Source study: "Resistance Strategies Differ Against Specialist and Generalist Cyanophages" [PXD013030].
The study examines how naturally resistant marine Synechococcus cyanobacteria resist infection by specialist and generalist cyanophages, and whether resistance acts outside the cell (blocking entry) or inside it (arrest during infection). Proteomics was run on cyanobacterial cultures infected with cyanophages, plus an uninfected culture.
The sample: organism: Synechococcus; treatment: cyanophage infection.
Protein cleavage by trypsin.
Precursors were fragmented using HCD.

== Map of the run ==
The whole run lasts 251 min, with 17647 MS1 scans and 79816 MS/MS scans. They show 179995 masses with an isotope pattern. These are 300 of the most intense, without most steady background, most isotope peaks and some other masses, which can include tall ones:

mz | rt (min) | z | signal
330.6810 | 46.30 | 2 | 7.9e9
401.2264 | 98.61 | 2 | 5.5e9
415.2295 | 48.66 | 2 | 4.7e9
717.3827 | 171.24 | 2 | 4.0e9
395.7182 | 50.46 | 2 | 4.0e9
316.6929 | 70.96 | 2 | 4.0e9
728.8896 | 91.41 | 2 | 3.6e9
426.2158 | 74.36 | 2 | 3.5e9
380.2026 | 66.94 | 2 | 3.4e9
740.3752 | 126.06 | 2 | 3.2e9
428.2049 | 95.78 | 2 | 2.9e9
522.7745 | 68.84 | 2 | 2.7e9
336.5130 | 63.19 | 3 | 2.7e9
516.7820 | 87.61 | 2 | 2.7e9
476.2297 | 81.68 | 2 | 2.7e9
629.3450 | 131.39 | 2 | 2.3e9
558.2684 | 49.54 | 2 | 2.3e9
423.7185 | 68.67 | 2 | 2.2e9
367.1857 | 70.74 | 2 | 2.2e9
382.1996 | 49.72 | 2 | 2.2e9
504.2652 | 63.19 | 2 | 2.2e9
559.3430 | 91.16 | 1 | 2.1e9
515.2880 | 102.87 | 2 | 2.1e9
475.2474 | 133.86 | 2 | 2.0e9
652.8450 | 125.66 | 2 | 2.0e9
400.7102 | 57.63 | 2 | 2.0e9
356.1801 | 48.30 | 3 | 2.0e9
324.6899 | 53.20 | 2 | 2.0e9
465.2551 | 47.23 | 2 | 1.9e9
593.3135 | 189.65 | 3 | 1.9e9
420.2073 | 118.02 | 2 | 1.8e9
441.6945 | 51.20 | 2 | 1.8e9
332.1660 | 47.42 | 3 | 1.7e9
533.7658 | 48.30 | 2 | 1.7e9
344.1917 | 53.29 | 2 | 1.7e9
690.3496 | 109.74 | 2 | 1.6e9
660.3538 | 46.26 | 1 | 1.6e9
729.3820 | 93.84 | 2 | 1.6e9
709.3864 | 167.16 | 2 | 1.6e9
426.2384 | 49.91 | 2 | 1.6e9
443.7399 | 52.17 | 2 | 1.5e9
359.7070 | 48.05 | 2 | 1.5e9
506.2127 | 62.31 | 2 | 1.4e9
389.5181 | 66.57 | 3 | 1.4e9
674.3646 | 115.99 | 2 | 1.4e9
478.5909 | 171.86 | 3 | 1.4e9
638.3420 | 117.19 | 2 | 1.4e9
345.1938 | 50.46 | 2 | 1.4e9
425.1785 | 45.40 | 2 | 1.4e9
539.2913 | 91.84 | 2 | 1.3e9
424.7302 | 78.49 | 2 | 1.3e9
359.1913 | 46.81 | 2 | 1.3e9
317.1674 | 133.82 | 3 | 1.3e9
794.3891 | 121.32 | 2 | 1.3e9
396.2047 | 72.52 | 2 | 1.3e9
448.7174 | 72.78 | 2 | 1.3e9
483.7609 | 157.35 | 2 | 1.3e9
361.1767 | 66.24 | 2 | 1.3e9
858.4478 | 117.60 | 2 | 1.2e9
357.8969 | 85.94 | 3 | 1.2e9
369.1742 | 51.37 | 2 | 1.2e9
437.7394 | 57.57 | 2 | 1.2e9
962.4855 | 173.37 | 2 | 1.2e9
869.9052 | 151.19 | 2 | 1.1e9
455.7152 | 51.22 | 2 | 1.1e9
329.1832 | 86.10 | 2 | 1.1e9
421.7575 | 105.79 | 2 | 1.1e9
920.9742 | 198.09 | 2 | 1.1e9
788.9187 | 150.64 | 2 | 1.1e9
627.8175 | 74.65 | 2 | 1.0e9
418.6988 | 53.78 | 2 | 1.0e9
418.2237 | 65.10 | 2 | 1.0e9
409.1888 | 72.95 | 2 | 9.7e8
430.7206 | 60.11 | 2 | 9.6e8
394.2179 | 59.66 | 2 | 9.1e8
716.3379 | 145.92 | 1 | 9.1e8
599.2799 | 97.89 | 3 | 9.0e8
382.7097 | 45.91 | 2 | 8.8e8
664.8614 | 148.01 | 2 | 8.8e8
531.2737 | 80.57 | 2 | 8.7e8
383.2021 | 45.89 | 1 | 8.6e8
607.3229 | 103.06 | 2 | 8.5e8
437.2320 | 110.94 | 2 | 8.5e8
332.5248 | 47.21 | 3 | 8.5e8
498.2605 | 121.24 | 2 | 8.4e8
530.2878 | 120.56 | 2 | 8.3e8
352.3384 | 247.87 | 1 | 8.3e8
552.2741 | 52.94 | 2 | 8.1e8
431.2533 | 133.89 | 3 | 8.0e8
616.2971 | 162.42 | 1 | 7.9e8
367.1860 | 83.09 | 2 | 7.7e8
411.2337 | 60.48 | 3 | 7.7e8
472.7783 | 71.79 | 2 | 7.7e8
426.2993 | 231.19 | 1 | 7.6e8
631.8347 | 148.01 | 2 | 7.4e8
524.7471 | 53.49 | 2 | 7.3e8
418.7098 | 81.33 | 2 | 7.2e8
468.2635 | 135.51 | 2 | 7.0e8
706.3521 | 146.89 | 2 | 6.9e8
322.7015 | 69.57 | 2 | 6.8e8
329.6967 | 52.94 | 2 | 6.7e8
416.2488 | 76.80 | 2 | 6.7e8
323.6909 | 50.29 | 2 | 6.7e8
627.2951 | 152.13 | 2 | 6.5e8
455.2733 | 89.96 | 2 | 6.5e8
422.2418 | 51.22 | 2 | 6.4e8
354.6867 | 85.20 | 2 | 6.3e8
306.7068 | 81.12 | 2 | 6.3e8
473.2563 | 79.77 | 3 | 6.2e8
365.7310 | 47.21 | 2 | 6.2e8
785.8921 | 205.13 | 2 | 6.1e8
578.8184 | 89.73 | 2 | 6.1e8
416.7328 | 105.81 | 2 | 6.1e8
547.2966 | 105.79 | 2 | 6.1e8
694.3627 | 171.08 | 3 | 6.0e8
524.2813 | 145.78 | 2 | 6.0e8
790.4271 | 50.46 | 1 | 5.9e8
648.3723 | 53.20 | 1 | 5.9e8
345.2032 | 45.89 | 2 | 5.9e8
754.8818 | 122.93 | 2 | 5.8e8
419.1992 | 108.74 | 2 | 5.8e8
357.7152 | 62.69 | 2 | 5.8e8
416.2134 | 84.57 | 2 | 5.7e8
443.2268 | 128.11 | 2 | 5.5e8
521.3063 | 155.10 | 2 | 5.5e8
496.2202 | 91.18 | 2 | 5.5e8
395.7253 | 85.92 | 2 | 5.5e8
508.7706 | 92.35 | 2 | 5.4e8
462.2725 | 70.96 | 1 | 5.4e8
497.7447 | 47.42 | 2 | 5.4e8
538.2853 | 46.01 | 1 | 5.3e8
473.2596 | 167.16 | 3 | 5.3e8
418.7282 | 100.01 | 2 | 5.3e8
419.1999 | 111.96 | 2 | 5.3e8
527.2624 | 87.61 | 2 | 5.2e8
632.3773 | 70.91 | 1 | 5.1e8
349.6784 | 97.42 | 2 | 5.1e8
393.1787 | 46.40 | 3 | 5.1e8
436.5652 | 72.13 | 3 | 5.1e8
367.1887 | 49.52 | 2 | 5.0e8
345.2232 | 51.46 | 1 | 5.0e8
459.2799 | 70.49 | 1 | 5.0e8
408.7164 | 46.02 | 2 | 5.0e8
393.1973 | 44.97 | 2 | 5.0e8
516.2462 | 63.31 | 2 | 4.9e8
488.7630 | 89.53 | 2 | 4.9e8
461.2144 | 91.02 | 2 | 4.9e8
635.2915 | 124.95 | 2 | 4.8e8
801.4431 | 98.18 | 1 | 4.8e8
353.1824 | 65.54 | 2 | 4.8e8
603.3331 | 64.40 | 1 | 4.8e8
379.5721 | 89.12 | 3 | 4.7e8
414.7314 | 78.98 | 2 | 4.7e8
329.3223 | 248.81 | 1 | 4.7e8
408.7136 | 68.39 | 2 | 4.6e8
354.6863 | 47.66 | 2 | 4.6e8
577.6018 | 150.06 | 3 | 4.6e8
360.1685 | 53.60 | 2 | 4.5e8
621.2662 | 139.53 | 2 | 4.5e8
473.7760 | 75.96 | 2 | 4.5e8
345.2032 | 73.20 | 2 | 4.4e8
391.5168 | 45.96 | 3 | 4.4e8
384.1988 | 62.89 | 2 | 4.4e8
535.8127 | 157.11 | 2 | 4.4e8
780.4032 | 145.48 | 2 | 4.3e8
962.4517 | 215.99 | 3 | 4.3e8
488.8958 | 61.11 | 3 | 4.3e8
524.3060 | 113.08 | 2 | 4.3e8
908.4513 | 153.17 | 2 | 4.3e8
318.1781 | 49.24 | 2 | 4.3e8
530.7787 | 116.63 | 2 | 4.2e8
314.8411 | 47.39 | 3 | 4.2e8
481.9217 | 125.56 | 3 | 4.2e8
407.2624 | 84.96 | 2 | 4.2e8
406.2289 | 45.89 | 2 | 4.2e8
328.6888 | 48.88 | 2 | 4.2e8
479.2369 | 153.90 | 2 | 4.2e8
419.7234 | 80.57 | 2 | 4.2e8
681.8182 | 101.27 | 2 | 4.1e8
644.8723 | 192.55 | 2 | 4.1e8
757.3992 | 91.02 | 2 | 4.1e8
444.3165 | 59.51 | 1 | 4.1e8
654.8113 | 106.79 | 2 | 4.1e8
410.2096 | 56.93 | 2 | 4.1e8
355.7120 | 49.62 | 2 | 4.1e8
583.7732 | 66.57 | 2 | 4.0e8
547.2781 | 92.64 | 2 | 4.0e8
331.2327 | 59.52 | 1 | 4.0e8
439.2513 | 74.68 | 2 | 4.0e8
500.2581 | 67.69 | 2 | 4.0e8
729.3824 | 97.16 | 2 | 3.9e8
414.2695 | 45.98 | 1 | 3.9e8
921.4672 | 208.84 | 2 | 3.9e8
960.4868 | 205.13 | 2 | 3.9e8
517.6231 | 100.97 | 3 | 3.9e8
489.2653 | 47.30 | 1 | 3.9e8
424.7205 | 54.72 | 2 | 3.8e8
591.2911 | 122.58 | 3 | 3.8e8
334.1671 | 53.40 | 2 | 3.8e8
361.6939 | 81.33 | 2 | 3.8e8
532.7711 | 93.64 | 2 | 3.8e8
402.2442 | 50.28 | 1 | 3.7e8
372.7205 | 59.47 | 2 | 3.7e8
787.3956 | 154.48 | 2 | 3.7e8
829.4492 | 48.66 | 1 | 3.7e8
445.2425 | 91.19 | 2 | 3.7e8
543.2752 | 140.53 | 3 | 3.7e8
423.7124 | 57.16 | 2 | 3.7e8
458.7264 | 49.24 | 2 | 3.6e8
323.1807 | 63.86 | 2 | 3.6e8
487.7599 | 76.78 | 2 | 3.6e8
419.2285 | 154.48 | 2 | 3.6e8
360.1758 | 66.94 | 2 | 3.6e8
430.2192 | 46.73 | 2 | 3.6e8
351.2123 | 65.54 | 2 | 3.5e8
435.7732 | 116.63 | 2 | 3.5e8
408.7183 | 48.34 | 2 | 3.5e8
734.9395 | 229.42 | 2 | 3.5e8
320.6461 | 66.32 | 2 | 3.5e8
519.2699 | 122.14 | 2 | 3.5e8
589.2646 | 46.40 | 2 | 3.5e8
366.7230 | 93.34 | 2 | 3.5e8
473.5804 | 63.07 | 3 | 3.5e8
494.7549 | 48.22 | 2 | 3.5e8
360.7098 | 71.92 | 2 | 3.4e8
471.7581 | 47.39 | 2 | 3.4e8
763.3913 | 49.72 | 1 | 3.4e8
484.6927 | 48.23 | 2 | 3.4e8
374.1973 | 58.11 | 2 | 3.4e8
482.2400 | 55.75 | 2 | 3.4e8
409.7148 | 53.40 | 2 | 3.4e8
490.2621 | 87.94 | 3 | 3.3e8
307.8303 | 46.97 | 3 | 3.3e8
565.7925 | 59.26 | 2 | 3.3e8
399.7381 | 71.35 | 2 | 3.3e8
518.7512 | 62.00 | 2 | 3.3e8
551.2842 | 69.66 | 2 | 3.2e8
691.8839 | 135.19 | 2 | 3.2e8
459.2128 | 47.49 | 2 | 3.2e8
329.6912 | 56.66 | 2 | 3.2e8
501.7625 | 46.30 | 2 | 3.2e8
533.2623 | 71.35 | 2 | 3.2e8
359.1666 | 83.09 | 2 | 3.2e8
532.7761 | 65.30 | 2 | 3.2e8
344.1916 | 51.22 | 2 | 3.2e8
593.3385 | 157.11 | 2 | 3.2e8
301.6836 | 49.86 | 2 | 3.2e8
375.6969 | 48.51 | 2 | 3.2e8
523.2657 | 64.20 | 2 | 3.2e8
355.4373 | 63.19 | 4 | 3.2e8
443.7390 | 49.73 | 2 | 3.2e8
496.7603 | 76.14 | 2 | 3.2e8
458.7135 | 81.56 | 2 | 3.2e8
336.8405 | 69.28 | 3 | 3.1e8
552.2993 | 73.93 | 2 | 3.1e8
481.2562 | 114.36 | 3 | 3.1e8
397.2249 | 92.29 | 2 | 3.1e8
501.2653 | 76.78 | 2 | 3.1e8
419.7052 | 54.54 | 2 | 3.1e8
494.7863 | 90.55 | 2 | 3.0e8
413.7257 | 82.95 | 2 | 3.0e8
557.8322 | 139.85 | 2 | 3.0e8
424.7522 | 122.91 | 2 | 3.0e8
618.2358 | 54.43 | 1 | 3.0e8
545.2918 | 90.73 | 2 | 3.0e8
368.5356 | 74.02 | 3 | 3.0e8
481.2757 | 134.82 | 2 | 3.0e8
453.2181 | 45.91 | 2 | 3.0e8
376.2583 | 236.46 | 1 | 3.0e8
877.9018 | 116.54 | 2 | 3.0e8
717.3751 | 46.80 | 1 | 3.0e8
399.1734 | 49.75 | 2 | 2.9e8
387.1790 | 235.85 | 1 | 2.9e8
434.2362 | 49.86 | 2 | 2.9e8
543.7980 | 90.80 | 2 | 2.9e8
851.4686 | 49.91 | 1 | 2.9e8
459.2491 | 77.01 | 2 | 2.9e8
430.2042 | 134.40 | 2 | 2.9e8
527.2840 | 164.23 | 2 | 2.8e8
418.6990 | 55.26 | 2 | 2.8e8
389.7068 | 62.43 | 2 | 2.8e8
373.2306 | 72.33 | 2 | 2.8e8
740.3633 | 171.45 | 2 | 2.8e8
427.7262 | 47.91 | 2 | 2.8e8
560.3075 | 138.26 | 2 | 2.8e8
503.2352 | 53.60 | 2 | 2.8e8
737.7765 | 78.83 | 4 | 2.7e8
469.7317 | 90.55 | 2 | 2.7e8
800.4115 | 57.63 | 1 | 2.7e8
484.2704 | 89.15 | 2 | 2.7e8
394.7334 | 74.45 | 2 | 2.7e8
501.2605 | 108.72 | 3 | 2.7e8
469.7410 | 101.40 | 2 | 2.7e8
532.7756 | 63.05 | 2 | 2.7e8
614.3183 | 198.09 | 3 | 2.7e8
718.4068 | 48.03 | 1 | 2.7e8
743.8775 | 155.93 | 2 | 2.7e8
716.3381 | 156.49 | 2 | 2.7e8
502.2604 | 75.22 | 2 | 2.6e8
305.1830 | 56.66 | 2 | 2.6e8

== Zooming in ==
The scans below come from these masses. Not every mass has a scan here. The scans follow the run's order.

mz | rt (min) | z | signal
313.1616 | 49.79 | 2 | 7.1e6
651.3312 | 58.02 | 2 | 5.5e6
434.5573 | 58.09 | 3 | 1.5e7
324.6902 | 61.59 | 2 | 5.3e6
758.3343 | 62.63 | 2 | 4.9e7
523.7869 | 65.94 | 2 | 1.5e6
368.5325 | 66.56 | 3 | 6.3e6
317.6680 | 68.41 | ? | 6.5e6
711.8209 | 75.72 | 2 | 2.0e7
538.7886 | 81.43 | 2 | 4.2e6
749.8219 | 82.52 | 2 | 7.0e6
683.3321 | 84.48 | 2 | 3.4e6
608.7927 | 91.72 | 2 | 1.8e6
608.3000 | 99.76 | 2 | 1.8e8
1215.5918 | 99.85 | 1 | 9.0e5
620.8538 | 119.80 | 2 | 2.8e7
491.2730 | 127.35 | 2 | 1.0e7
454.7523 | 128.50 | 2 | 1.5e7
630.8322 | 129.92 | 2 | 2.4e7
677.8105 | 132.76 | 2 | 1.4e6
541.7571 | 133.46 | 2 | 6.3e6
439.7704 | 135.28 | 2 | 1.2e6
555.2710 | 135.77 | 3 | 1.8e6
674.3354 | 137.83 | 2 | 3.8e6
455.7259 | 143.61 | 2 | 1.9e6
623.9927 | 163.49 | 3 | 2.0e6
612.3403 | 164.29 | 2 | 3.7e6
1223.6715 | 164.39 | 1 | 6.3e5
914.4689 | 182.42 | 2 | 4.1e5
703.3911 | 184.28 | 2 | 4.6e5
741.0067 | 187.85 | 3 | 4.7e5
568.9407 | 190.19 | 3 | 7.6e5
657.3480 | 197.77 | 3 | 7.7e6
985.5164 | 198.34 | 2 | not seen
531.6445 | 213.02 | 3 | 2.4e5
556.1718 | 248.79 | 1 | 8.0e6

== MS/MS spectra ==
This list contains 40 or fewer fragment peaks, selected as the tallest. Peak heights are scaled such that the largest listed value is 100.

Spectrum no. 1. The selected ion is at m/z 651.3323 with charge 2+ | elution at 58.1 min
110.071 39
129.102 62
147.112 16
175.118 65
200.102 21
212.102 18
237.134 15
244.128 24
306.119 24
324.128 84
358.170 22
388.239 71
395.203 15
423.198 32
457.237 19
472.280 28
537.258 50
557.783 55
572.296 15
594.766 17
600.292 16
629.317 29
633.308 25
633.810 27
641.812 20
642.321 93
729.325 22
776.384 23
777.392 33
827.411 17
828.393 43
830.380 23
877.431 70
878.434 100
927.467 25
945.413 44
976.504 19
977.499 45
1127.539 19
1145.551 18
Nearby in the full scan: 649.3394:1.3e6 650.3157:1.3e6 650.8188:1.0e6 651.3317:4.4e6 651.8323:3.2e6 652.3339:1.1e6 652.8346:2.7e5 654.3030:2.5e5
Assignment: GTAQVVENDGRR [probable, 90%]
Assigned peaks: 175.12 y1, 212.10 b3-H2O, 358.17 b4, 388.24 y3, 457.24 b5, 572.30 y10 2+, 642.32 p-H2O 2+, 729.33 y6-NH3, 827.41 y7-H2O, 828.39 y7-NH3, 927.47 y8-NH3, 1127.54 b11

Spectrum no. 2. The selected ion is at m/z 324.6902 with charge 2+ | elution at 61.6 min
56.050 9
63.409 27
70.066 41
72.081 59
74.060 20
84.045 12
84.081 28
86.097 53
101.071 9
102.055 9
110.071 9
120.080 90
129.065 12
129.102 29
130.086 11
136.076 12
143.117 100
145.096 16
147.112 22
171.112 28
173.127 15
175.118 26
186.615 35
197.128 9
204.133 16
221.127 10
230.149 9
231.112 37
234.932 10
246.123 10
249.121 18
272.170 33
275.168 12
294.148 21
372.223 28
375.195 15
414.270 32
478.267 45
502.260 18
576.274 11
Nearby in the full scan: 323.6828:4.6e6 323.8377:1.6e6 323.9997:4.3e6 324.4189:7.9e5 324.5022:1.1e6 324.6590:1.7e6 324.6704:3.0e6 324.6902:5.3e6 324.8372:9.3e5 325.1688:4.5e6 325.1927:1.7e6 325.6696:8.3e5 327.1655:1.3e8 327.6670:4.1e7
Assignment: no reliable match

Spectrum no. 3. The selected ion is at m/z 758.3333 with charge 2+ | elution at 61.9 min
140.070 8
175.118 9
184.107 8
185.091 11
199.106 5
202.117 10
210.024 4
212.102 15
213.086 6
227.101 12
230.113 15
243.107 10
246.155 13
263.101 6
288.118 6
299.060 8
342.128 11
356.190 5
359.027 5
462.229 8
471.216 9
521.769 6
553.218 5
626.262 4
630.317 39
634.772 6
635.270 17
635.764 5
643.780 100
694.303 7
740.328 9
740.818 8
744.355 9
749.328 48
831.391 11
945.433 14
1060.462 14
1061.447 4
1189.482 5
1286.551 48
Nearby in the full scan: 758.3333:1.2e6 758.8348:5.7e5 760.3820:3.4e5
Assignment: QTPEDNSNPASEAR [confident, 99%]
Assigned peaks: 175.12 y1, 199.11 internal TP, 202.12 a2, 212.10 b2-H2O, 213.09 b2-NH3, 227.10 internal PE, 230.11 b2, 246.16 y2, 288.12 internal ASE, 342.13 internal PED, 462.23 y4, 553.22 b5-H2O, 630.32 y6, 634.77 y12-H2O 2+, 635.27 y12-NH3 2+, 643.78 y12 2+, 694.30 y13 2+, 744.36 y7, 749.33 p-H2O 2+, 831.39 y8, 945.43 y9, 1060.46 y10, 1286.55 y12

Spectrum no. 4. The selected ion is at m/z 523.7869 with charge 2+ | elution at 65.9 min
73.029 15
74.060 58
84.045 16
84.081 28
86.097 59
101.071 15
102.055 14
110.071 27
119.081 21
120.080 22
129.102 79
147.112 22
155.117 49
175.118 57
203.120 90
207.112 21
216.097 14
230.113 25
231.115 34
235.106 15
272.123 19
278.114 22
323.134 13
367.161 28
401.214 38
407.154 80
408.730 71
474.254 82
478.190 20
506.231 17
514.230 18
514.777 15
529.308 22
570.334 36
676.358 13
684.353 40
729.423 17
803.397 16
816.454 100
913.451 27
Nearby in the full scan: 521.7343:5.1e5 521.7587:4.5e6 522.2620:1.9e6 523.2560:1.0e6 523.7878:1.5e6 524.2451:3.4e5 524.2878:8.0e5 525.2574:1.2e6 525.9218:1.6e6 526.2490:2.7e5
Assignment: VMSSLKPER [confident, 99%]
Assigned peaks: 84.05 immonium E-H2O, 84.08 immonium K-NH3, 86.10 immonium L/I, 102.06 immonium E, 175.12 y1, 203.12 a2, 231.12 b2, 401.21 y3, 408.73 y7 2+, 474.25 y8 2+, 514.78 p-H2O 2+, 529.31 y4, 729.42 y6, 816.45 y7

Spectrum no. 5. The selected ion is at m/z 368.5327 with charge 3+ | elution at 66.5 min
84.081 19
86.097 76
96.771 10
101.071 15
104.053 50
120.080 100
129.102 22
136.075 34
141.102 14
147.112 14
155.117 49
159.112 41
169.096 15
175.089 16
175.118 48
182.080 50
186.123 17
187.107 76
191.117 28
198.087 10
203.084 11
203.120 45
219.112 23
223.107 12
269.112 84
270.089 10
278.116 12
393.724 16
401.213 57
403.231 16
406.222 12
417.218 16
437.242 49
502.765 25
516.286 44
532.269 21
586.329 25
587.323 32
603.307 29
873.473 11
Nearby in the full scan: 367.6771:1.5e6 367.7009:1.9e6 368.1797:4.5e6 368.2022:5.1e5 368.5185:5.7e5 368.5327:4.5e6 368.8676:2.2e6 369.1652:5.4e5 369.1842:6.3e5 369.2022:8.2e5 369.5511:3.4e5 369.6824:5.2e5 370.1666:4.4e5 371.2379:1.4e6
Relative to scan 4, this peptide measures about 57.02 Da heavier. Recurring here: scan 4's y1 and y3. Moved by the same mass, divided by the ion's charge: scan 4's y4 to 586.33, y7 to 873.47, y7 2+ to 437.24, y8 2+ to 502.77.
Assignment: VMSSLK[Carbamidomethyl]PER [probable, 90%]
Assigned peaks: 86.10 immonium L/I, 104.05 immonium M, 175.12 y1, 203.12 a2, 393.72 y6 2+, 401.21 y3, 437.24 y7 2+, 502.77 y8 2+, 586.33 y4, 873.47 y7

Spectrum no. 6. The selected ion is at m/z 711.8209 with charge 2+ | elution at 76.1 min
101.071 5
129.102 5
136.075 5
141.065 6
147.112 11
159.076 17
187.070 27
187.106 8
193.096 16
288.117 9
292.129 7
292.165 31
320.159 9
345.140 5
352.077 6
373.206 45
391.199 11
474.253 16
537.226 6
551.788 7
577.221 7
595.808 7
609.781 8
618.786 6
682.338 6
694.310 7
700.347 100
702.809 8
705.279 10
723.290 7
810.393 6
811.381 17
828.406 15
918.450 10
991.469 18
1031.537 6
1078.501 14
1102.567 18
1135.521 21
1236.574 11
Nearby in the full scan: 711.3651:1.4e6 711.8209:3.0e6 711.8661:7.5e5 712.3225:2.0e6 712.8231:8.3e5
Assignment: GETGSYQPETPEK [confident, 99%]
Assigned peaks: 101.07 immonium Q, 129.10 y1-H2O, 136.08 immonium Y, 147.11 y1, 159.08 a2, 187.07 b2, 288.12 b3, 292.13 internal YQ, 345.14 b4, 373.21 y3, 474.25 y4, 577.22 b6-H2O, 609.78 y11-H2O 2+, 618.79 y11 2+, 682.34 y6-H2O, 700.35 y6, 702.81 p-H2O 2+, 705.28 b7-H2O, 723.29 b7, 810.39 y7-H2O, 811.38 y7-NH3, 828.41 y7, 991.47 y8, 1078.50 y9, 1135.52 y10, 1236.57 y11

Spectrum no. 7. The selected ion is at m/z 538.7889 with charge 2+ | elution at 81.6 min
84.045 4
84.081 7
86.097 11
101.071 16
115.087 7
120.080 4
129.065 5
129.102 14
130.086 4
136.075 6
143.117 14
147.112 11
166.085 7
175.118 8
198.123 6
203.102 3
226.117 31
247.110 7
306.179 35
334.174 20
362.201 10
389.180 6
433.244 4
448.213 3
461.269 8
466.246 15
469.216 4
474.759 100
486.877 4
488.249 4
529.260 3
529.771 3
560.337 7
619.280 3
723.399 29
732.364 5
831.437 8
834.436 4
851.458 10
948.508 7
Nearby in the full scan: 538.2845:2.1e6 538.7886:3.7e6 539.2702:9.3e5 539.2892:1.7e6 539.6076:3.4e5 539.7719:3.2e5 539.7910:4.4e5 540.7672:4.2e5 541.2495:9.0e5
Assignment: GAPQYVVSQK [confident, 99%]
Assigned peaks: 84.05 immonium Q-NH3, 84.08 immonium K-NH3, 101.07 a2, 129.07 b2, 129.10 y1-H2O, 130.09 y1-NH3, 136.08 immonium Y, 147.11 y1, 198.12 a3, 226.12 b3, 362.20 y3, 389.18 internal PQY, 461.27 y4, 466.25 y8-NH3 2+, 474.76 y8 2+, 488.25 internal PQYV, 560.34 y5, 723.40 y6, 834.44 y7-NH3, 851.46 y7, 948.51 y8

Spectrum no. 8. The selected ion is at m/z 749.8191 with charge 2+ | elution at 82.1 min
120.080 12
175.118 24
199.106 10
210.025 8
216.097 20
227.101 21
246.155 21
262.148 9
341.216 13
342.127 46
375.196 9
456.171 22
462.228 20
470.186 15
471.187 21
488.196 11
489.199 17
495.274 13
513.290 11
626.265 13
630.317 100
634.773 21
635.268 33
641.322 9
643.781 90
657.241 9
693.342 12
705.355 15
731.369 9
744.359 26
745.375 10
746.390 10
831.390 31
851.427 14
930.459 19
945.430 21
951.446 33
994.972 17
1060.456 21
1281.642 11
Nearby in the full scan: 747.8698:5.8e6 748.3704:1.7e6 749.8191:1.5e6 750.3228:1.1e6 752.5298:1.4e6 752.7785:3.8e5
Compared with scan 3, this peptide measures about 17.03 Da lighter. The peaks in common include scan 3's y2, y4, y6, y7, y8, y9, y10 and y12 2+.
Assignment: [Gln->pyro-Glu]-QTPEDNSNPASEAR [confident, 99%]
Assigned peaks: 175.12 y1, 199.11 internal TP, 227.10 internal PE, 246.16 y2, 342.13 internal PED, 375.20 y3, 456.17 internal PEDN, 462.23 y4, 630.32 y6, 634.77 y12-H2O 2+, 635.27 y12-NH3 2+, 643.78 y12 2+, 657.24 internal PEDNSN, 744.36 y7, 831.39 y8, 945.43 y9, 1060.46 y10

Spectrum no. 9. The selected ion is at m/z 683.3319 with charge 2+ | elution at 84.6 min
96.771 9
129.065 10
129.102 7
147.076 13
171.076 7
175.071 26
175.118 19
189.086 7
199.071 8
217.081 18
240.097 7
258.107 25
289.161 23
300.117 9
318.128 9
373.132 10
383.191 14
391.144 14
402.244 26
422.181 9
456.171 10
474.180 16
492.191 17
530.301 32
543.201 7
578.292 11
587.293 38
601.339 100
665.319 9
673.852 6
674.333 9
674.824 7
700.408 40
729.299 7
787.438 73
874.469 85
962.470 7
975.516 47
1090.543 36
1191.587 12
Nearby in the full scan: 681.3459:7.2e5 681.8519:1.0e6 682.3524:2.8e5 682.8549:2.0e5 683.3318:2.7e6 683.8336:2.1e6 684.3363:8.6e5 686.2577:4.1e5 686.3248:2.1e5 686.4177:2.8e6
Assignment: SSTDTSSVAQLNR [confident, 99%]
Assigned peaks: 147.08 a2, 171.08 internal ST-H2O, 175.07 b2, 175.12 y1, 189.09 internal ST, 199.07 internal TD-H2O, 217.08 internal TD, 258.11 b3-H2O, 289.16 y2, 300.12 internal TDT-H2O, 318.13 internal TDT, 373.13 b4-H2O, 391.14 b4, 402.24 y3, 474.18 b5-H2O, 492.19 b5, 530.30 y4, 587.29 y11-H2O 2+, 601.34 y5, 700.41 y6, 787.44 y7, 874.47 y8, 975.52 y9, 1090.54 y10, 1191.59 y11

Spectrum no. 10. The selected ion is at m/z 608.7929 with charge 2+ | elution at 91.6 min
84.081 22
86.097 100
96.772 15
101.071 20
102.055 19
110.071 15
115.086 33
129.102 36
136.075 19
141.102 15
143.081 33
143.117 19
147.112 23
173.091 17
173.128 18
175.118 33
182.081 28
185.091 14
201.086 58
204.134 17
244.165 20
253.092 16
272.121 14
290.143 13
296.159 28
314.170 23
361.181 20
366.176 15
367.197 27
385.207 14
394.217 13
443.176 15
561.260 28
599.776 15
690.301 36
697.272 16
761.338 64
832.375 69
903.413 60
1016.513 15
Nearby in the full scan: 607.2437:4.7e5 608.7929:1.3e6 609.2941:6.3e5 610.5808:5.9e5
Assignment: EALAAAEAEAN[Deamidated]R [confident, 98%]
Assigned peaks: 86.10 immonium L/I, 102.06 a1, 115.09 internal AA-CO, 143.08 internal AA, 173.09 a2, 175.12 y1, 201.09 b2, 272.12 internal AAE, 290.14 y2, 296.16 b3-H2O, 314.17 b3, 361.18 y3, 367.20 b4-H2O, 385.21 b4, 561.26 y5, 690.30 y6, 761.34 y7, 832.38 y8, 903.41 y9

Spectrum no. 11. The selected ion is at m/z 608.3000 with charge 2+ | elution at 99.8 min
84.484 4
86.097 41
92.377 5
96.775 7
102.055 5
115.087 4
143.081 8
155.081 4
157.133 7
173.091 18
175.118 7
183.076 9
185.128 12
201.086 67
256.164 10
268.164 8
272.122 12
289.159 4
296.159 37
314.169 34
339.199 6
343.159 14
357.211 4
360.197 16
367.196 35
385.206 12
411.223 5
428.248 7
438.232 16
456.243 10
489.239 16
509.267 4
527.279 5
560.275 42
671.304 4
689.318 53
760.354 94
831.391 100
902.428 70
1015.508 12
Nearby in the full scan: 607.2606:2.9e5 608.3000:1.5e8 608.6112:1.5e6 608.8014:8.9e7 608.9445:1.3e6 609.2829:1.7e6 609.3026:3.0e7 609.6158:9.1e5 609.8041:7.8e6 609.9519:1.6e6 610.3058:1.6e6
Compared with scan 10, this peptide measures about 0.99 Da lighter. The peaks in common include scan 10's b2, b3, b4 and y1. Shifted by that mass: scan 10's y2 to 289.16, y3 to 360.20, y5 to 560.28, y6 to 689.32, y7 to 760.35.
Assignment: EALAAAEAEANR [confident, 99%]
Assigned peaks: 86.10 immonium L/I, 102.06 a1, 115.09 internal AA-CO, 143.08 internal AA, 157.13 internal AL-CO, 173.09 a2, 175.12 y1, 183.08 b2-H2O, 185.13 internal AL, 201.09 b2, 256.16 internal ALA, 272.12 internal AAE, 289.16 y2, 296.16 b3-H2O, 314.17 b3, 343.16 internal AAAE, 357.21 a4, 360.20 y3, 367.20 b4-H2O, 385.21 b4, 428.25 a5, 438.23 b5-H2O, 456.24 b5, 489.24 y4, 509.27 b6-H2O, 527.28 b6, 560.28 y5, 671.30 y6-H2O, 689.32 y6, 760.35 y7, 831.39 y8, 902.43 y9, 1015.51 y10

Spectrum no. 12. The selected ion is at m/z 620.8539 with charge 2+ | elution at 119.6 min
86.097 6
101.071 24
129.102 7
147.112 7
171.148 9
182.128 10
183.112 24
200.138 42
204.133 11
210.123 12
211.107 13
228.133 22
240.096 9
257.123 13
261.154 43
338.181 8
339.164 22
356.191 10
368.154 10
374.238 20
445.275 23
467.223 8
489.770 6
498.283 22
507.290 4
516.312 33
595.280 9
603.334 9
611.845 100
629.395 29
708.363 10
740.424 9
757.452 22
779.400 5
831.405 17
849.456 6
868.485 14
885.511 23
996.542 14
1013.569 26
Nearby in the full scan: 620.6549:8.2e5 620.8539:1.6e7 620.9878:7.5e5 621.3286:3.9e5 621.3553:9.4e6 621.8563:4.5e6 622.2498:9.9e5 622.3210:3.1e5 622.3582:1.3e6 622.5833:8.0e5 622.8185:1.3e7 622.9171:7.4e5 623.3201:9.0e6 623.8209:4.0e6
Assignment: QVQQQLAALGGK [confident, 99%]
Assigned peaks: 86.10 immonium L/I, 101.07 a1, 129.10 y1-H2O, 147.11 y1, 200.14 a2, 204.13 y2, 210.12 b2-H2O, 211.11 b2-NH3, 228.13 b2, 257.12 internal QQ, 261.15 y3, 338.18 b3-H2O, 339.16 b3-NH3, 356.19 b3, 374.24 y4, 445.28 y5, 467.22 b4-NH3, 507.29 y10 2+, 516.31 y6, 595.28 b5-NH3, 611.85 p-H2O 2+, 629.40 y7, 708.36 b6-NH3, 740.42 y8-NH3, 757.45 y8, 779.40 b7-NH3, 849.46 b8-H2O, 868.49 y9-NH3, 885.51 y9, 996.54 y10-NH3, 1013.57 y10

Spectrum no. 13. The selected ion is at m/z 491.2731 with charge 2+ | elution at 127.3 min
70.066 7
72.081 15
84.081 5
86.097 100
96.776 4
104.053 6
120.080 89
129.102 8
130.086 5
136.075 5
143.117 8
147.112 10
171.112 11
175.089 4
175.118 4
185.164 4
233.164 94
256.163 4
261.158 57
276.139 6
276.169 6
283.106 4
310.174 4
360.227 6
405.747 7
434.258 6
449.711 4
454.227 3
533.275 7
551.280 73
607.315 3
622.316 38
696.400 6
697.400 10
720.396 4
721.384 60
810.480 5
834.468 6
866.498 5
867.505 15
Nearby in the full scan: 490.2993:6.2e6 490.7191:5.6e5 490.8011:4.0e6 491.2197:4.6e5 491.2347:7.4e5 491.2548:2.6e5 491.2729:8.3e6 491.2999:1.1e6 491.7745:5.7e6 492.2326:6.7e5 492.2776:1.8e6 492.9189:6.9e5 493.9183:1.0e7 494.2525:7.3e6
Assignment: FLVAPGSYK [confident, 99%]
Assigned peaks: 70.07 immonium P, 72.08 immonium V, 84.08 immonium K-NH3, 86.10 immonium L/I, 120.08 immonium F, 129.10 y1-H2O, 130.09 y1-NH3, 136.08 immonium Y, 143.12 internal VA-CO, 147.11 y1, 171.11 internal VA, 233.16 a2, 261.16 b2, 310.17 y2, 360.23 b3, 454.23 y4, 551.28 y5, 622.32 y6, 721.38 y7, 834.47 y8

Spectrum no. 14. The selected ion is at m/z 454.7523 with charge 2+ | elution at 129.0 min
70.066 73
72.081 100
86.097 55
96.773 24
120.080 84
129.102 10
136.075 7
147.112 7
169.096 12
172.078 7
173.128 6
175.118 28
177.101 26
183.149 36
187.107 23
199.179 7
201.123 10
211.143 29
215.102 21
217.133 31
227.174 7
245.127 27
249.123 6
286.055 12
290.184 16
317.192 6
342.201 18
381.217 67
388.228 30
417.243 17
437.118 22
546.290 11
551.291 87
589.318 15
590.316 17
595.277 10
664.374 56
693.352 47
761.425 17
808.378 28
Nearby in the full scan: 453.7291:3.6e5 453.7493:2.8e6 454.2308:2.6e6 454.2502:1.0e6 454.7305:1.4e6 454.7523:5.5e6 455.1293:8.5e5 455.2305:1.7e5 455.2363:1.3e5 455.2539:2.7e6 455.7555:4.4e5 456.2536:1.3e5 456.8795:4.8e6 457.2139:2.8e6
Assignment: FPLYAAAR [confident, 99%]
Assigned peaks: 70.07 immonium P, 86.10 immonium L/I, 120.08 immonium F, 136.08 immonium Y, 175.12 y1, 183.15 internal PL-CO, 211.14 internal PL, 217.13 a2, 245.13 b2, 317.19 y3, 381.22 y7 2+, 388.23 y4, 551.29 y5, 664.37 y6, 761.43 y7

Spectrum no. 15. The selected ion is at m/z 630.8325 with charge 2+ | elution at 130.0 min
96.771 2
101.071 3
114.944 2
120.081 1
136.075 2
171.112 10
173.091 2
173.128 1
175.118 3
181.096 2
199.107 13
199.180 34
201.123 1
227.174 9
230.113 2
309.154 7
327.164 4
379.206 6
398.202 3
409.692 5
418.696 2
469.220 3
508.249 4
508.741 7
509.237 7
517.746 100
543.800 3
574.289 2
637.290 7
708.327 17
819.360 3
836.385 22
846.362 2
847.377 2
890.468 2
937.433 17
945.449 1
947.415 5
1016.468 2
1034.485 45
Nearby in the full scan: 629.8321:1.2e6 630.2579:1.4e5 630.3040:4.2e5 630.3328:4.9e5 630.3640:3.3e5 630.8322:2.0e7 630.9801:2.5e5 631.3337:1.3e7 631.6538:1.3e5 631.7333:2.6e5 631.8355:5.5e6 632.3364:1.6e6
Assignment: LIPTQAEEGFR [confident, 99%]
Assigned peaks: 101.07 immonium Q, 120.08 immonium F, 171.11 internal PT-CO, 175.12 y1, 181.10 internal PT-H2O, 199.11 internal PT, 199.18 a2, 227.17 b2, 230.11 internal TQ, 309.15 internal PTQ-H2O, 327.16 internal PTQ, 379.21 y3, 398.20 internal PTQA, 409.69 y7-H2O 2+, 418.70 y7 2+, 469.22 y8 2+, 508.25 y4, 508.74 y9-H2O 2+, 509.24 y9-NH3 2+, 517.75 y9 2+, 574.29 y10 2+, 637.29 y5, 708.33 y6, 819.36 y7-NH3, 836.39 y7, 937.43 y8, 1016.47 y9-H2O, 1034.49 y9

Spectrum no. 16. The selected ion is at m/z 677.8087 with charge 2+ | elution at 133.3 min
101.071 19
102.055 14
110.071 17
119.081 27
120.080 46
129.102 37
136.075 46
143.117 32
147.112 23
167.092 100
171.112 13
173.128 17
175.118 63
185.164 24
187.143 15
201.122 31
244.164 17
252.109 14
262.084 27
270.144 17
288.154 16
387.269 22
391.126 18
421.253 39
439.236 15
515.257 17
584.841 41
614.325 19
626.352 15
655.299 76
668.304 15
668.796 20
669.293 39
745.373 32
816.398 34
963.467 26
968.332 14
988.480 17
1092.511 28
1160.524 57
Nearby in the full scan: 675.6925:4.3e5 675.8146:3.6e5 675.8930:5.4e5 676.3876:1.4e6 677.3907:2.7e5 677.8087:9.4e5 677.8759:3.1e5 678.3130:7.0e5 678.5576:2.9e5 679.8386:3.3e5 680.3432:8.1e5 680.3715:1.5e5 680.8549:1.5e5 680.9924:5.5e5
Assignment: TC[Carbamidomethyl]EFAMVNPER as its M+1 isotope [probable, 90%]
Assigned peaks: 102.06 immonium E, 120.08 immonium F, 175.12 y1, 262.08 b2, 391.13 b3, 515.26 y4, 614.33 y5, 745.37 y6, 816.40 y7, 963.47 y8, 1092.51 y9

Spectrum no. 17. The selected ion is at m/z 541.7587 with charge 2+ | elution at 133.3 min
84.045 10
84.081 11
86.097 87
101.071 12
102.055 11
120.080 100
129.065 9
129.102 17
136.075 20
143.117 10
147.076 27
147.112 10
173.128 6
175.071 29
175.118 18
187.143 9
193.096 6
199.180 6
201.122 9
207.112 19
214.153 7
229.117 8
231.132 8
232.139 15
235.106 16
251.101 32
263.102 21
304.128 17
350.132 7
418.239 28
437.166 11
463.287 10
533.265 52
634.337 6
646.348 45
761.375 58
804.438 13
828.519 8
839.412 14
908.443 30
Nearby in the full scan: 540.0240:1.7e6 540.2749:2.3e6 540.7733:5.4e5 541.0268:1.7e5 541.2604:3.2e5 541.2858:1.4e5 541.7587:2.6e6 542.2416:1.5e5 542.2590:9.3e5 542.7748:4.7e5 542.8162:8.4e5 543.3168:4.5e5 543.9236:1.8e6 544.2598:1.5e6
Assignment: SSFDLDSVGR [confident, 99%]
Assigned peaks: 86.10 immonium L/I, 120.08 immonium F, 147.08 a2, 175.07 b2, 175.12 y1, 201.12 internal DL-CO, 207.11 internal SF-CO, 229.12 internal DL, 232.14 y2, 235.11 internal SF, 263.10 internal FD, 304.13 b3-H2O, 350.13 internal SFD, 418.24 y4, 437.17 b4, 533.27 y5, 646.35 y6, 761.38 y7, 908.44 y8

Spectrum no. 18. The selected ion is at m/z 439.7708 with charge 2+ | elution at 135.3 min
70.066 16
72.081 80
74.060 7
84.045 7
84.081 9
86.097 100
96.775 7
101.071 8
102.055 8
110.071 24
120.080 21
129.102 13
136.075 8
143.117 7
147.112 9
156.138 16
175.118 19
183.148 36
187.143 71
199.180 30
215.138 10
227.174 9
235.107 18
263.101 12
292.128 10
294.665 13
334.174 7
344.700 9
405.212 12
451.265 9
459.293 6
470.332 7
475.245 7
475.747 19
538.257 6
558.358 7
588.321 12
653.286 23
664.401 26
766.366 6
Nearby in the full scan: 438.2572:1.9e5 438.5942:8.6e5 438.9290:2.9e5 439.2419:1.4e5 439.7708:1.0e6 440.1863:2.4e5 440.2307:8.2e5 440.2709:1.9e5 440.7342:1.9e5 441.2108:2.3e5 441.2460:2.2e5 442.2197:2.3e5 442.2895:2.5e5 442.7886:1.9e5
Assignment: unidentified

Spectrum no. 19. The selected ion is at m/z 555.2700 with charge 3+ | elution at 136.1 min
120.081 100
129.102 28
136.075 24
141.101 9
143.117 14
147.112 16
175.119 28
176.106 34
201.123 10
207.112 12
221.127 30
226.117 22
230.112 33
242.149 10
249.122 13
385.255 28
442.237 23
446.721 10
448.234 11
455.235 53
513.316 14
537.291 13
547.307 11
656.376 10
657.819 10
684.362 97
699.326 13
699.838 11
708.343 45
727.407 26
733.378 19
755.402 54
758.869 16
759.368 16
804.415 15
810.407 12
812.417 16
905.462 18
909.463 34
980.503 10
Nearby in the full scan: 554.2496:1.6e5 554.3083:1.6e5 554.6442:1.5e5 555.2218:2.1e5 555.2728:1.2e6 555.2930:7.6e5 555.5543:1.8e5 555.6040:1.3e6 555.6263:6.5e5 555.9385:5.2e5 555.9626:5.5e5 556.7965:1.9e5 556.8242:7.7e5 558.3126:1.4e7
Assignment: FTTGNTHTAWVIC[Carbamidomethyl]R [confident, 99%]
Assigned peaks: 120.08 immonium F, 175.12 y1, 221.13 a2, 249.12 b2, 448.23 y3, 657.82 y11 2+, 708.34 y12 2+, 733.38 y5, 758.87 y13 2+, 759.37 y13 2+ isotope, 804.42 y6, 905.46 y7

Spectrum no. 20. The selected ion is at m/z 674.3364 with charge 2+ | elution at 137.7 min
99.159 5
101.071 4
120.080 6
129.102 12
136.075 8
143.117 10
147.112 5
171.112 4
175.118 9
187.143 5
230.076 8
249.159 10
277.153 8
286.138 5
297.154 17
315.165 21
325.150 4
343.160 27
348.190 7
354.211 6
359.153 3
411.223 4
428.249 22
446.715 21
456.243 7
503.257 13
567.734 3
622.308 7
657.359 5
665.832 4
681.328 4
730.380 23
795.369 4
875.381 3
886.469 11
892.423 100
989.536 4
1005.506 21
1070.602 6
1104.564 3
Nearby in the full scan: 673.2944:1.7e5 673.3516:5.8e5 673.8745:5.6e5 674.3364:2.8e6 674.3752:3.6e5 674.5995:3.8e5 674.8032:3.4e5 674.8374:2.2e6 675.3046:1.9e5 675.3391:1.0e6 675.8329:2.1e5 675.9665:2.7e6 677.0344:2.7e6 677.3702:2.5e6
Assignment: GDGILPNSASFNR [confident, 99%]
Assigned peaks: 120.08 immonium F, 143.12 internal GI-CO, 171.11 internal GI, 175.12 y1, 230.08 b3, 286.14 internal DGI, 315.17 a4, 325.15 b4-H2O, 343.16 b4, 428.25 a5, 446.72 y8 2+, 456.24 b5, 503.26 y9 2+, 681.33 y6, 795.37 y7, 892.42 y8, 1005.51 y9

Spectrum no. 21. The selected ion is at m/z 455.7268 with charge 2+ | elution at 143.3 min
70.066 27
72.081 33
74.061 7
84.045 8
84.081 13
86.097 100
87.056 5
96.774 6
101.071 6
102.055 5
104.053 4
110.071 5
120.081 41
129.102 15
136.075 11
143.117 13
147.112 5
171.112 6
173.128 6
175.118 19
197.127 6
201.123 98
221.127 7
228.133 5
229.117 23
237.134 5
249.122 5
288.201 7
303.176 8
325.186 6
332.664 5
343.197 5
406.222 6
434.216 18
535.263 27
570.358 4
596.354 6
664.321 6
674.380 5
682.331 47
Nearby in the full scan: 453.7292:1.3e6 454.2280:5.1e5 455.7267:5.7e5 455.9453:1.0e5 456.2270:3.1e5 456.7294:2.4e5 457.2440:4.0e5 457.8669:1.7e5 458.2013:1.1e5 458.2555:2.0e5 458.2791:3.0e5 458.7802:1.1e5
Assignment: DIFTMGAR [confident, 99%]
Assigned peaks: 74.06 immonium T, 86.10 immonium L/I, 104.05 immonium M, 120.08 immonium F, 175.12 y1, 201.12 a2, 221.13 internal FT-CO, 229.12 b2, 249.12 internal FT, 303.18 y3, 332.66 y6-H2O 2+, 434.22 y4, 535.26 y5, 664.32 y6-H2O, 682.33 y6

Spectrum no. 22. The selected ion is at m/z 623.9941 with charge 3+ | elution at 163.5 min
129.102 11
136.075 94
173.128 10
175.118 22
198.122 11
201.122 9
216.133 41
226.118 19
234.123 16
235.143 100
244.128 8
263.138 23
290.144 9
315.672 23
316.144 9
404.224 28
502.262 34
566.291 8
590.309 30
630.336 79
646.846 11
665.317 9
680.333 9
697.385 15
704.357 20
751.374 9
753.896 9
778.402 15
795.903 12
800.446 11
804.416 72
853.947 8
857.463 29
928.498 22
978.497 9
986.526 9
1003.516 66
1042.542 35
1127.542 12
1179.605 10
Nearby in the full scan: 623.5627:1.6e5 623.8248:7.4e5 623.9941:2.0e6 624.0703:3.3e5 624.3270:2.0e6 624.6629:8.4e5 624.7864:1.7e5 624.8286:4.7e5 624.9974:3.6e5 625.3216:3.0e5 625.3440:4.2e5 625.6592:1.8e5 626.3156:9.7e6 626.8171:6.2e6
Assignment: YVTVDLHNAGGIPQVMR [confident, 99%]
Assigned peaks: 136.08 immonium Y, 173.13 internal VT-CO, 175.12 y1, 198.12 internal PQ-CO, 201.12 internal VT, 226.12 internal PQ, 235.14 a2, 263.14 b2, 315.67 y5 2+, 590.31 y11 2+, 630.34 y5, 646.85 y12 2+, 704.36 y13 2+, 753.90 y14 2+, 795.90 y15-NH3 2+, 800.45 y7, 804.42 y15 2+, 853.95 y16 2+, 857.46 y8, 928.50 y9, 1042.54 y10, 1127.54 b11, 1179.61 y11

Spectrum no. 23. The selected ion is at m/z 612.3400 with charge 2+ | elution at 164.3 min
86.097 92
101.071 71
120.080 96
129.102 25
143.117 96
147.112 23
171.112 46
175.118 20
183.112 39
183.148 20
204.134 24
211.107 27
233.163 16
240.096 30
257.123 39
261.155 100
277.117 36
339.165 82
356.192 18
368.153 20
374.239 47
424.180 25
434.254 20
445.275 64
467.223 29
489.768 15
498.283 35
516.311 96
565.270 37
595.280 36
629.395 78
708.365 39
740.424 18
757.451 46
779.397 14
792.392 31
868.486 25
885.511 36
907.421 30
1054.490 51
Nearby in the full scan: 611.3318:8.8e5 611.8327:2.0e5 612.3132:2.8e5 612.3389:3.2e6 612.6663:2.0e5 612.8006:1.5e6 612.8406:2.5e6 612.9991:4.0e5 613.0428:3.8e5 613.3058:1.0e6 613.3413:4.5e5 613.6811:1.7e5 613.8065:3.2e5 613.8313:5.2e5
Compared with scan 12, the neutral mass is about 17.03 Da lighter. Recurring here: that scan's y2, y3, y4, y5, y6, y7, y8 and y9. Shifted by that mass: scan 12's b2 to 211.11, b3 to 339.17.
Assignment: [Gln->pyro-Glu]-QVQQQLAALGGK [confident, 99%]
Assigned peaks: 86.10 immonium L/I, 101.07 immonium Q, 129.10 y1-H2O, 143.12 internal LG-CO, 147.11 y1, 171.11 internal LG, 183.11 a2, 204.13 y2, 211.11 b2, 257.12 internal QQ, 261.16 y3, 339.17 b3, 356.19 internal VQQ, 374.24 y4, 445.28 y5, 467.22 b4, 516.31 y6, 595.28 b5, 629.40 y7, 708.37 b6, 740.42 y8-NH3, 757.45 y8, 779.40 b7, 868.49 y9-NH3, 885.51 y9

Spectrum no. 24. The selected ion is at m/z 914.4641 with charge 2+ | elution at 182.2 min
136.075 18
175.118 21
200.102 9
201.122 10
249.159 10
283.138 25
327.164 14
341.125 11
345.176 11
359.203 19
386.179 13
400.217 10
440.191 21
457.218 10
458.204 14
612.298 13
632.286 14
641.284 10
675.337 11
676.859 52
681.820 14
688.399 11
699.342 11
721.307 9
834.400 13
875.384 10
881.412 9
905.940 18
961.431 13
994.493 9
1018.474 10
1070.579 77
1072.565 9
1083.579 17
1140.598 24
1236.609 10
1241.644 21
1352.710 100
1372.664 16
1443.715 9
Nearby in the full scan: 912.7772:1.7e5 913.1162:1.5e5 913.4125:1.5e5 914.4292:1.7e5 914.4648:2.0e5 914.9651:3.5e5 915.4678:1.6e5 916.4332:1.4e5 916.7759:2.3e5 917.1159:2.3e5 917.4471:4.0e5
Assignment: GTVSMPGQPLGDALLSER [probable, 90%]
Assigned peaks: 175.12 y1, 201.12 internal TV, 283.14 internal PGQ, 327.16 b4-H2O, 345.18 b4, 458.20 b5-H2O, 676.86 y13 2+, 688.40 y6, 1070.58 y10, 1352.71 y13

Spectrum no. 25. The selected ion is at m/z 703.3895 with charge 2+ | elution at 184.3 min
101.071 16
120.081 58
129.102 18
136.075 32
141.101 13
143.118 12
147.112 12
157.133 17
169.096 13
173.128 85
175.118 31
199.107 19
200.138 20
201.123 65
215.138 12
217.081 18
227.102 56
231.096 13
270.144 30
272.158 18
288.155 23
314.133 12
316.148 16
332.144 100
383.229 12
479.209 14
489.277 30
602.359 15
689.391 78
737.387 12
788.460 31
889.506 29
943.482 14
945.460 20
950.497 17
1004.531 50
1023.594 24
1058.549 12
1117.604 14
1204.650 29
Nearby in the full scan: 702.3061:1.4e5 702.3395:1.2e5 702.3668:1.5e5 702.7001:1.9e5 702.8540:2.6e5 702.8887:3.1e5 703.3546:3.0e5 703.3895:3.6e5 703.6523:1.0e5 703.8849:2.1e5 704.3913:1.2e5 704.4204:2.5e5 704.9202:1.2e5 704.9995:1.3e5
Assignment: SLSLDTVSISLGGR as its M+1 isotope [confident, 99%]
Assigned peaks: 173.13 a2, 175.12 y1, 201.12 b2, 217.08 internal DT, 270.14 b3-H2O, 288.16 b3, 316.15 internal SLD, 383.23 b4-H2O, 489.28 y5, 602.36 y6, 689.39 y7, 788.46 y8, 889.51 y9, 1004.53 y10, 1204.65 y12

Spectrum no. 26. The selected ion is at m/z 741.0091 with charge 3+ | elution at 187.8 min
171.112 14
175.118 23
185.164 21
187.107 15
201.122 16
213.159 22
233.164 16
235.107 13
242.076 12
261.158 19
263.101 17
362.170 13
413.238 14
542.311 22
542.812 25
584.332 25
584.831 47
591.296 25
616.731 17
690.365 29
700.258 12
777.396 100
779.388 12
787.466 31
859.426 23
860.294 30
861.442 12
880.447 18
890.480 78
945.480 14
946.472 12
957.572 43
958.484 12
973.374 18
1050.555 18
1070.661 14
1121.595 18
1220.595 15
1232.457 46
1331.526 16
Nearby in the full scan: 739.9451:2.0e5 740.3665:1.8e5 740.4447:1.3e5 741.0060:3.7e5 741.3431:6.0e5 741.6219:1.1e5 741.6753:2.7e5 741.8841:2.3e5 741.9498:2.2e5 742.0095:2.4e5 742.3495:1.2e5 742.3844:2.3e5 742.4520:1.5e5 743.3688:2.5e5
Assignment: DDFHNAC[Carbamidomethyl]LGSDVLSVEDLSK [probable, 90%]
Assigned peaks: 591.30 y5, 616.73 b11 2+, 690.37 y6, 777.40 y7, 860.29 b7, 890.48 y8, 973.37 b8, 1232.46 b11, 1331.53 b12

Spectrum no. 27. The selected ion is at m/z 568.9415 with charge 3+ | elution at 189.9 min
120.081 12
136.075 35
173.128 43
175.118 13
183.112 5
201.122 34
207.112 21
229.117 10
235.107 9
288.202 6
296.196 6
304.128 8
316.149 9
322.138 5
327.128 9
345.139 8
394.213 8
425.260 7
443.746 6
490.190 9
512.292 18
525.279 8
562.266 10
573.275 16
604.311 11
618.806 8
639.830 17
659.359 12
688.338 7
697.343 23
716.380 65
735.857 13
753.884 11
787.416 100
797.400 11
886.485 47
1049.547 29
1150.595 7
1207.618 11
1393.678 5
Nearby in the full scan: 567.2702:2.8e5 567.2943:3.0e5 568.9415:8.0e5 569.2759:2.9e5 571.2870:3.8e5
Assignment: AYSFLGQDHLPWDR [probable, 90%]
Assigned peaks: 120.08 immonium F, 136.08 immonium Y, 175.12 y1, 207.11 a2, 235.11 b2, 304.13 b3-H2O, 322.14 b3, 562.27 y9 2+, 573.28 y4, 618.81 y10 2+, 735.86 y12 2+

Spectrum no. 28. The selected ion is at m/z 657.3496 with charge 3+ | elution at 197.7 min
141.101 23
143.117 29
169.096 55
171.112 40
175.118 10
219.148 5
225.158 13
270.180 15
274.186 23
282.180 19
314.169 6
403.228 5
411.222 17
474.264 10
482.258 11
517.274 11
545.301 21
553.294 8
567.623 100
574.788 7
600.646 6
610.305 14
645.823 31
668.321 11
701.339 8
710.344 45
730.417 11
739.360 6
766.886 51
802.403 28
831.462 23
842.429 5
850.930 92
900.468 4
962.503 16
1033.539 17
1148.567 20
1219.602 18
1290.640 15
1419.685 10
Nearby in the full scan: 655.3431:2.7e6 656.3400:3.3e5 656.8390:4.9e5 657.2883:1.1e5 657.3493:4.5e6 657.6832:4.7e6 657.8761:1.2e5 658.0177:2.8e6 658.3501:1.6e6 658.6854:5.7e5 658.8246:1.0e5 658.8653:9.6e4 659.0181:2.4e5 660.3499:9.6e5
Assignment: GLVPAIEAADAMTK[Carbamidomethyl]AAEVR [probable, 90%]
Assigned peaks: 141.10 internal PA-CO, 143.12 a2, 169.10 internal PA, 171.11 b2, 175.12 y1, 270.18 b3, 274.19 y2, 282.18 internal PAI, 314.17 internal AIE, 403.23 y3, 411.22 internal PAIE, 474.26 y4, 482.26 internal PAIEA, 517.27 y9 2+, 545.30 y5, 553.29 internal PAIEAA, 567.62 y16 3+, 574.79 y10 2+, 600.65 y17 3+, 610.31 y11 2+, 645.82 y12 2+, 701.34 y13-H2O 2+, 710.34 y13 2+, 730.42 y6, 766.89 y14 2+, 802.40 y15 2+, 831.46 y7, 850.93 y16 2+, 900.47 y17 2+, 962.50 y8, 1033.54 y9, 1148.57 y10, 1219.60 y11, 1290.64 y12, 1419.69 y13

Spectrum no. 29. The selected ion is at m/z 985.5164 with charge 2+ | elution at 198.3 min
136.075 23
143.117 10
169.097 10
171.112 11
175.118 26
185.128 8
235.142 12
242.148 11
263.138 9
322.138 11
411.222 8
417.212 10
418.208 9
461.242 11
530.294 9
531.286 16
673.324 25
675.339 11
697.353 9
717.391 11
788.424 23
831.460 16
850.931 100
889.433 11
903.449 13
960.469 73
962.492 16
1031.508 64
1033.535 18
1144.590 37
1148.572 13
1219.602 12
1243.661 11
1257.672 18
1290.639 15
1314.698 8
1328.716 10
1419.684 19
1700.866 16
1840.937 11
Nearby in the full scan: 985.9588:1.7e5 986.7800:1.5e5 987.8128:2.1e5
The same neutral mass as scan 28, in a different charge state. A modification may sit on another residue here, which would move the fragments between the two sites. Recurring here: scan 28's y1, y7, y9, y10, y11, y12, y13 and y16 2+.
Assignment: GLVPAIEAADAMTKAAE[Carbamidomethyl]VR [possible, 60%]; alternatively GLVPAIEAADAMTK[Carbamidomethyl]AAEVR [unlikely, 5%]; alternatively anything else [unlikely, 35%]
Same sequence; the site is what is uncertain.
Assigned peaks (top candidate): 143.12 a2, 171.11 b2, 175.12 y1, 411.22 internal PAIE, 531.29 y4, 831.46 y7, 850.93 y16 2+, 1033.54 y9, 1148.57 y10, 1219.60 y11, 1290.64 y12, 1419.68 y13, 1700.87 y16

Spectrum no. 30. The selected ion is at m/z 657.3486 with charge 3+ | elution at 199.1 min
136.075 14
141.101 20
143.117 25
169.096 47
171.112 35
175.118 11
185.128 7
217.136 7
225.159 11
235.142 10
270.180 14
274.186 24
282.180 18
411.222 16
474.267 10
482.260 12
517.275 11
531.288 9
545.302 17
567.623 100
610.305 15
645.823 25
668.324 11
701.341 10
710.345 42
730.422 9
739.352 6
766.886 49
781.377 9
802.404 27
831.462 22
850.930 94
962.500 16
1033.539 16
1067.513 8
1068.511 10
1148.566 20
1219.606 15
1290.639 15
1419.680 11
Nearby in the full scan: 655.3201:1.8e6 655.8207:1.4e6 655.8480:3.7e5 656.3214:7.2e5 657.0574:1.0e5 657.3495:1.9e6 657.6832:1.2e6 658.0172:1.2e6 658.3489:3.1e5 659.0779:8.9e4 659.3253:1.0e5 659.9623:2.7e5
The same precursor as scan 28. Shared peaks include scan 28's y12, y12 2+, y13, y13 2+, y14 2+, y15 2+, y16 2+ and y16 3+.
Assignment: GLVPAIEAADAMTK[Carbamidomethyl]AAEVR [probable, 90%]
Assigned peaks: 141.10 internal PA-CO, 143.12 a2, 169.10 internal PA, 171.11 b2, 175.12 y1, 185.13 internal AI, 270.18 b3, 274.19 y2, 282.18 internal PAI, 411.22 internal PAIE, 474.27 y4, 482.26 internal PAIEA, 517.28 y9 2+, 545.30 y5, 567.62 y16 3+, 610.31 y11 2+, 645.82 y12 2+, 701.34 y13-H2O 2+, 710.35 y13 2+, 730.42 y6, 766.89 y14 2+, 802.40 y15 2+, 831.46 y7, 850.93 y16 2+, 962.50 y8, 1033.54 y9, 1148.57 y10, 1219.61 y11, 1290.64 y12, 1419.68 y13

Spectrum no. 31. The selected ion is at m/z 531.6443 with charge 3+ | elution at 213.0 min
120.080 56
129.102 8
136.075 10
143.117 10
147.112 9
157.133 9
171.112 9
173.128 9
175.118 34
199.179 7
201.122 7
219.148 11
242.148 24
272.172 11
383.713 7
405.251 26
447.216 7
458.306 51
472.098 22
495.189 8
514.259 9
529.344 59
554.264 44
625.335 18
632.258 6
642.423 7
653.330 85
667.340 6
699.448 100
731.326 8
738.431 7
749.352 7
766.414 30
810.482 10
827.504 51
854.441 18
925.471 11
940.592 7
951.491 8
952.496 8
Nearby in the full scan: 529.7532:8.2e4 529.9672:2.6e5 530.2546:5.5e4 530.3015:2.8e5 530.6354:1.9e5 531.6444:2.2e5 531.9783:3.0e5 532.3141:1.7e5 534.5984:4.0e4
Assignment: GRDPGAVLQGLAGILR [confident, 99%]
Assigned peaks: 143.12 internal AV-CO, 171.11 internal AV, 175.12 y1, 242.15 internal LQ, 383.71 b8 2+, 458.31 y4, 529.34 y5, 554.26 b6, 625.34 a7, 642.42 y6, 653.33 b7, 699.45 y7, 766.41 b8, 810.48 y8-NH3, 827.50 y8, 940.59 y9, 951.49 b10, 952.50 b10 isotope

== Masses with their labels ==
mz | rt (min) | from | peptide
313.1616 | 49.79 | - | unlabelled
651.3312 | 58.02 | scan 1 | GTAQVVENDGRR
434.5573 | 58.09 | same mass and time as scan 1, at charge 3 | GTAQVVENDGRR
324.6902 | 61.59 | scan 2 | unlabelled
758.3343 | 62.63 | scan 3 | QTPEDNSNPASEAR
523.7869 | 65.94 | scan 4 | VMSSLKPER
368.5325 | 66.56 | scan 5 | VMSSLK[Carbamidomethyl]PER
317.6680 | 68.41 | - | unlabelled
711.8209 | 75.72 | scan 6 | GETGSYQPETPEK
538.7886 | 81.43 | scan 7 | GAPQYVVSQK
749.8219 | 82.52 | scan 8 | [Gln->pyro-Glu]-QTPEDNSNPASEAR
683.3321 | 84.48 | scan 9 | SSTDTSSVAQLNR
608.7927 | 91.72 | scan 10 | EALAAAEAEAN[Deamidated]R
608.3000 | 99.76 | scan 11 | EALAAAEAEANR
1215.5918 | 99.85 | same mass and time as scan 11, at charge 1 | EALAAAEAEANR
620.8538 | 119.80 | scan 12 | QVQQQLAALGGK
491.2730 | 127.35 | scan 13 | FLVAPGSYK
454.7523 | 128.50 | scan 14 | FPLYAAAR
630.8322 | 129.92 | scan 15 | LIPTQAEEGFR
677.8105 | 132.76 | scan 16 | TC[Carbamidomethyl]EFAMVNPER as its M+1 isotope
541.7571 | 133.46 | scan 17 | SSFDLDSVGR
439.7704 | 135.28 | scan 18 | unlabelled
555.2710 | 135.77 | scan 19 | FTTGNTHTAWVIC[Carbamidomethyl]R
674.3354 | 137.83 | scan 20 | GDGILPNSASFNR
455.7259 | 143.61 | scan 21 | DIFTMGAR
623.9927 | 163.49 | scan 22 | YVTVDLHNAGGIPQVMR
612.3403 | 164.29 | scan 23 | [Gln->pyro-Glu]-QVQQQLAALGGK
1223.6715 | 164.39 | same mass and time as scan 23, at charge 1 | [Gln->pyro-Glu]-QVQQQLAALGGK
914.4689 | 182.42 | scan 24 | GTVSMPGQPLGDALLSER
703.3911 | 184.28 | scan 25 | SLSLDTVSISLGGR as its M+1 isotope
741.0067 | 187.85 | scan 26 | DDFHNAC[Carbamidomethyl]LGSDVLSVEDLSK
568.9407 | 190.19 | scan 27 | AYSFLGQDHLPWDR
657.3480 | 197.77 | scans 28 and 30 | GLVPAIEAADAMTK[Carbamidomethyl]AAEVR
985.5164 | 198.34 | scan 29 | GLVPAIEAADAMTKAAE[Carbamidomethyl]VR (uncertain)
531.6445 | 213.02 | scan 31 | GRDPGAVLQGLAGILR
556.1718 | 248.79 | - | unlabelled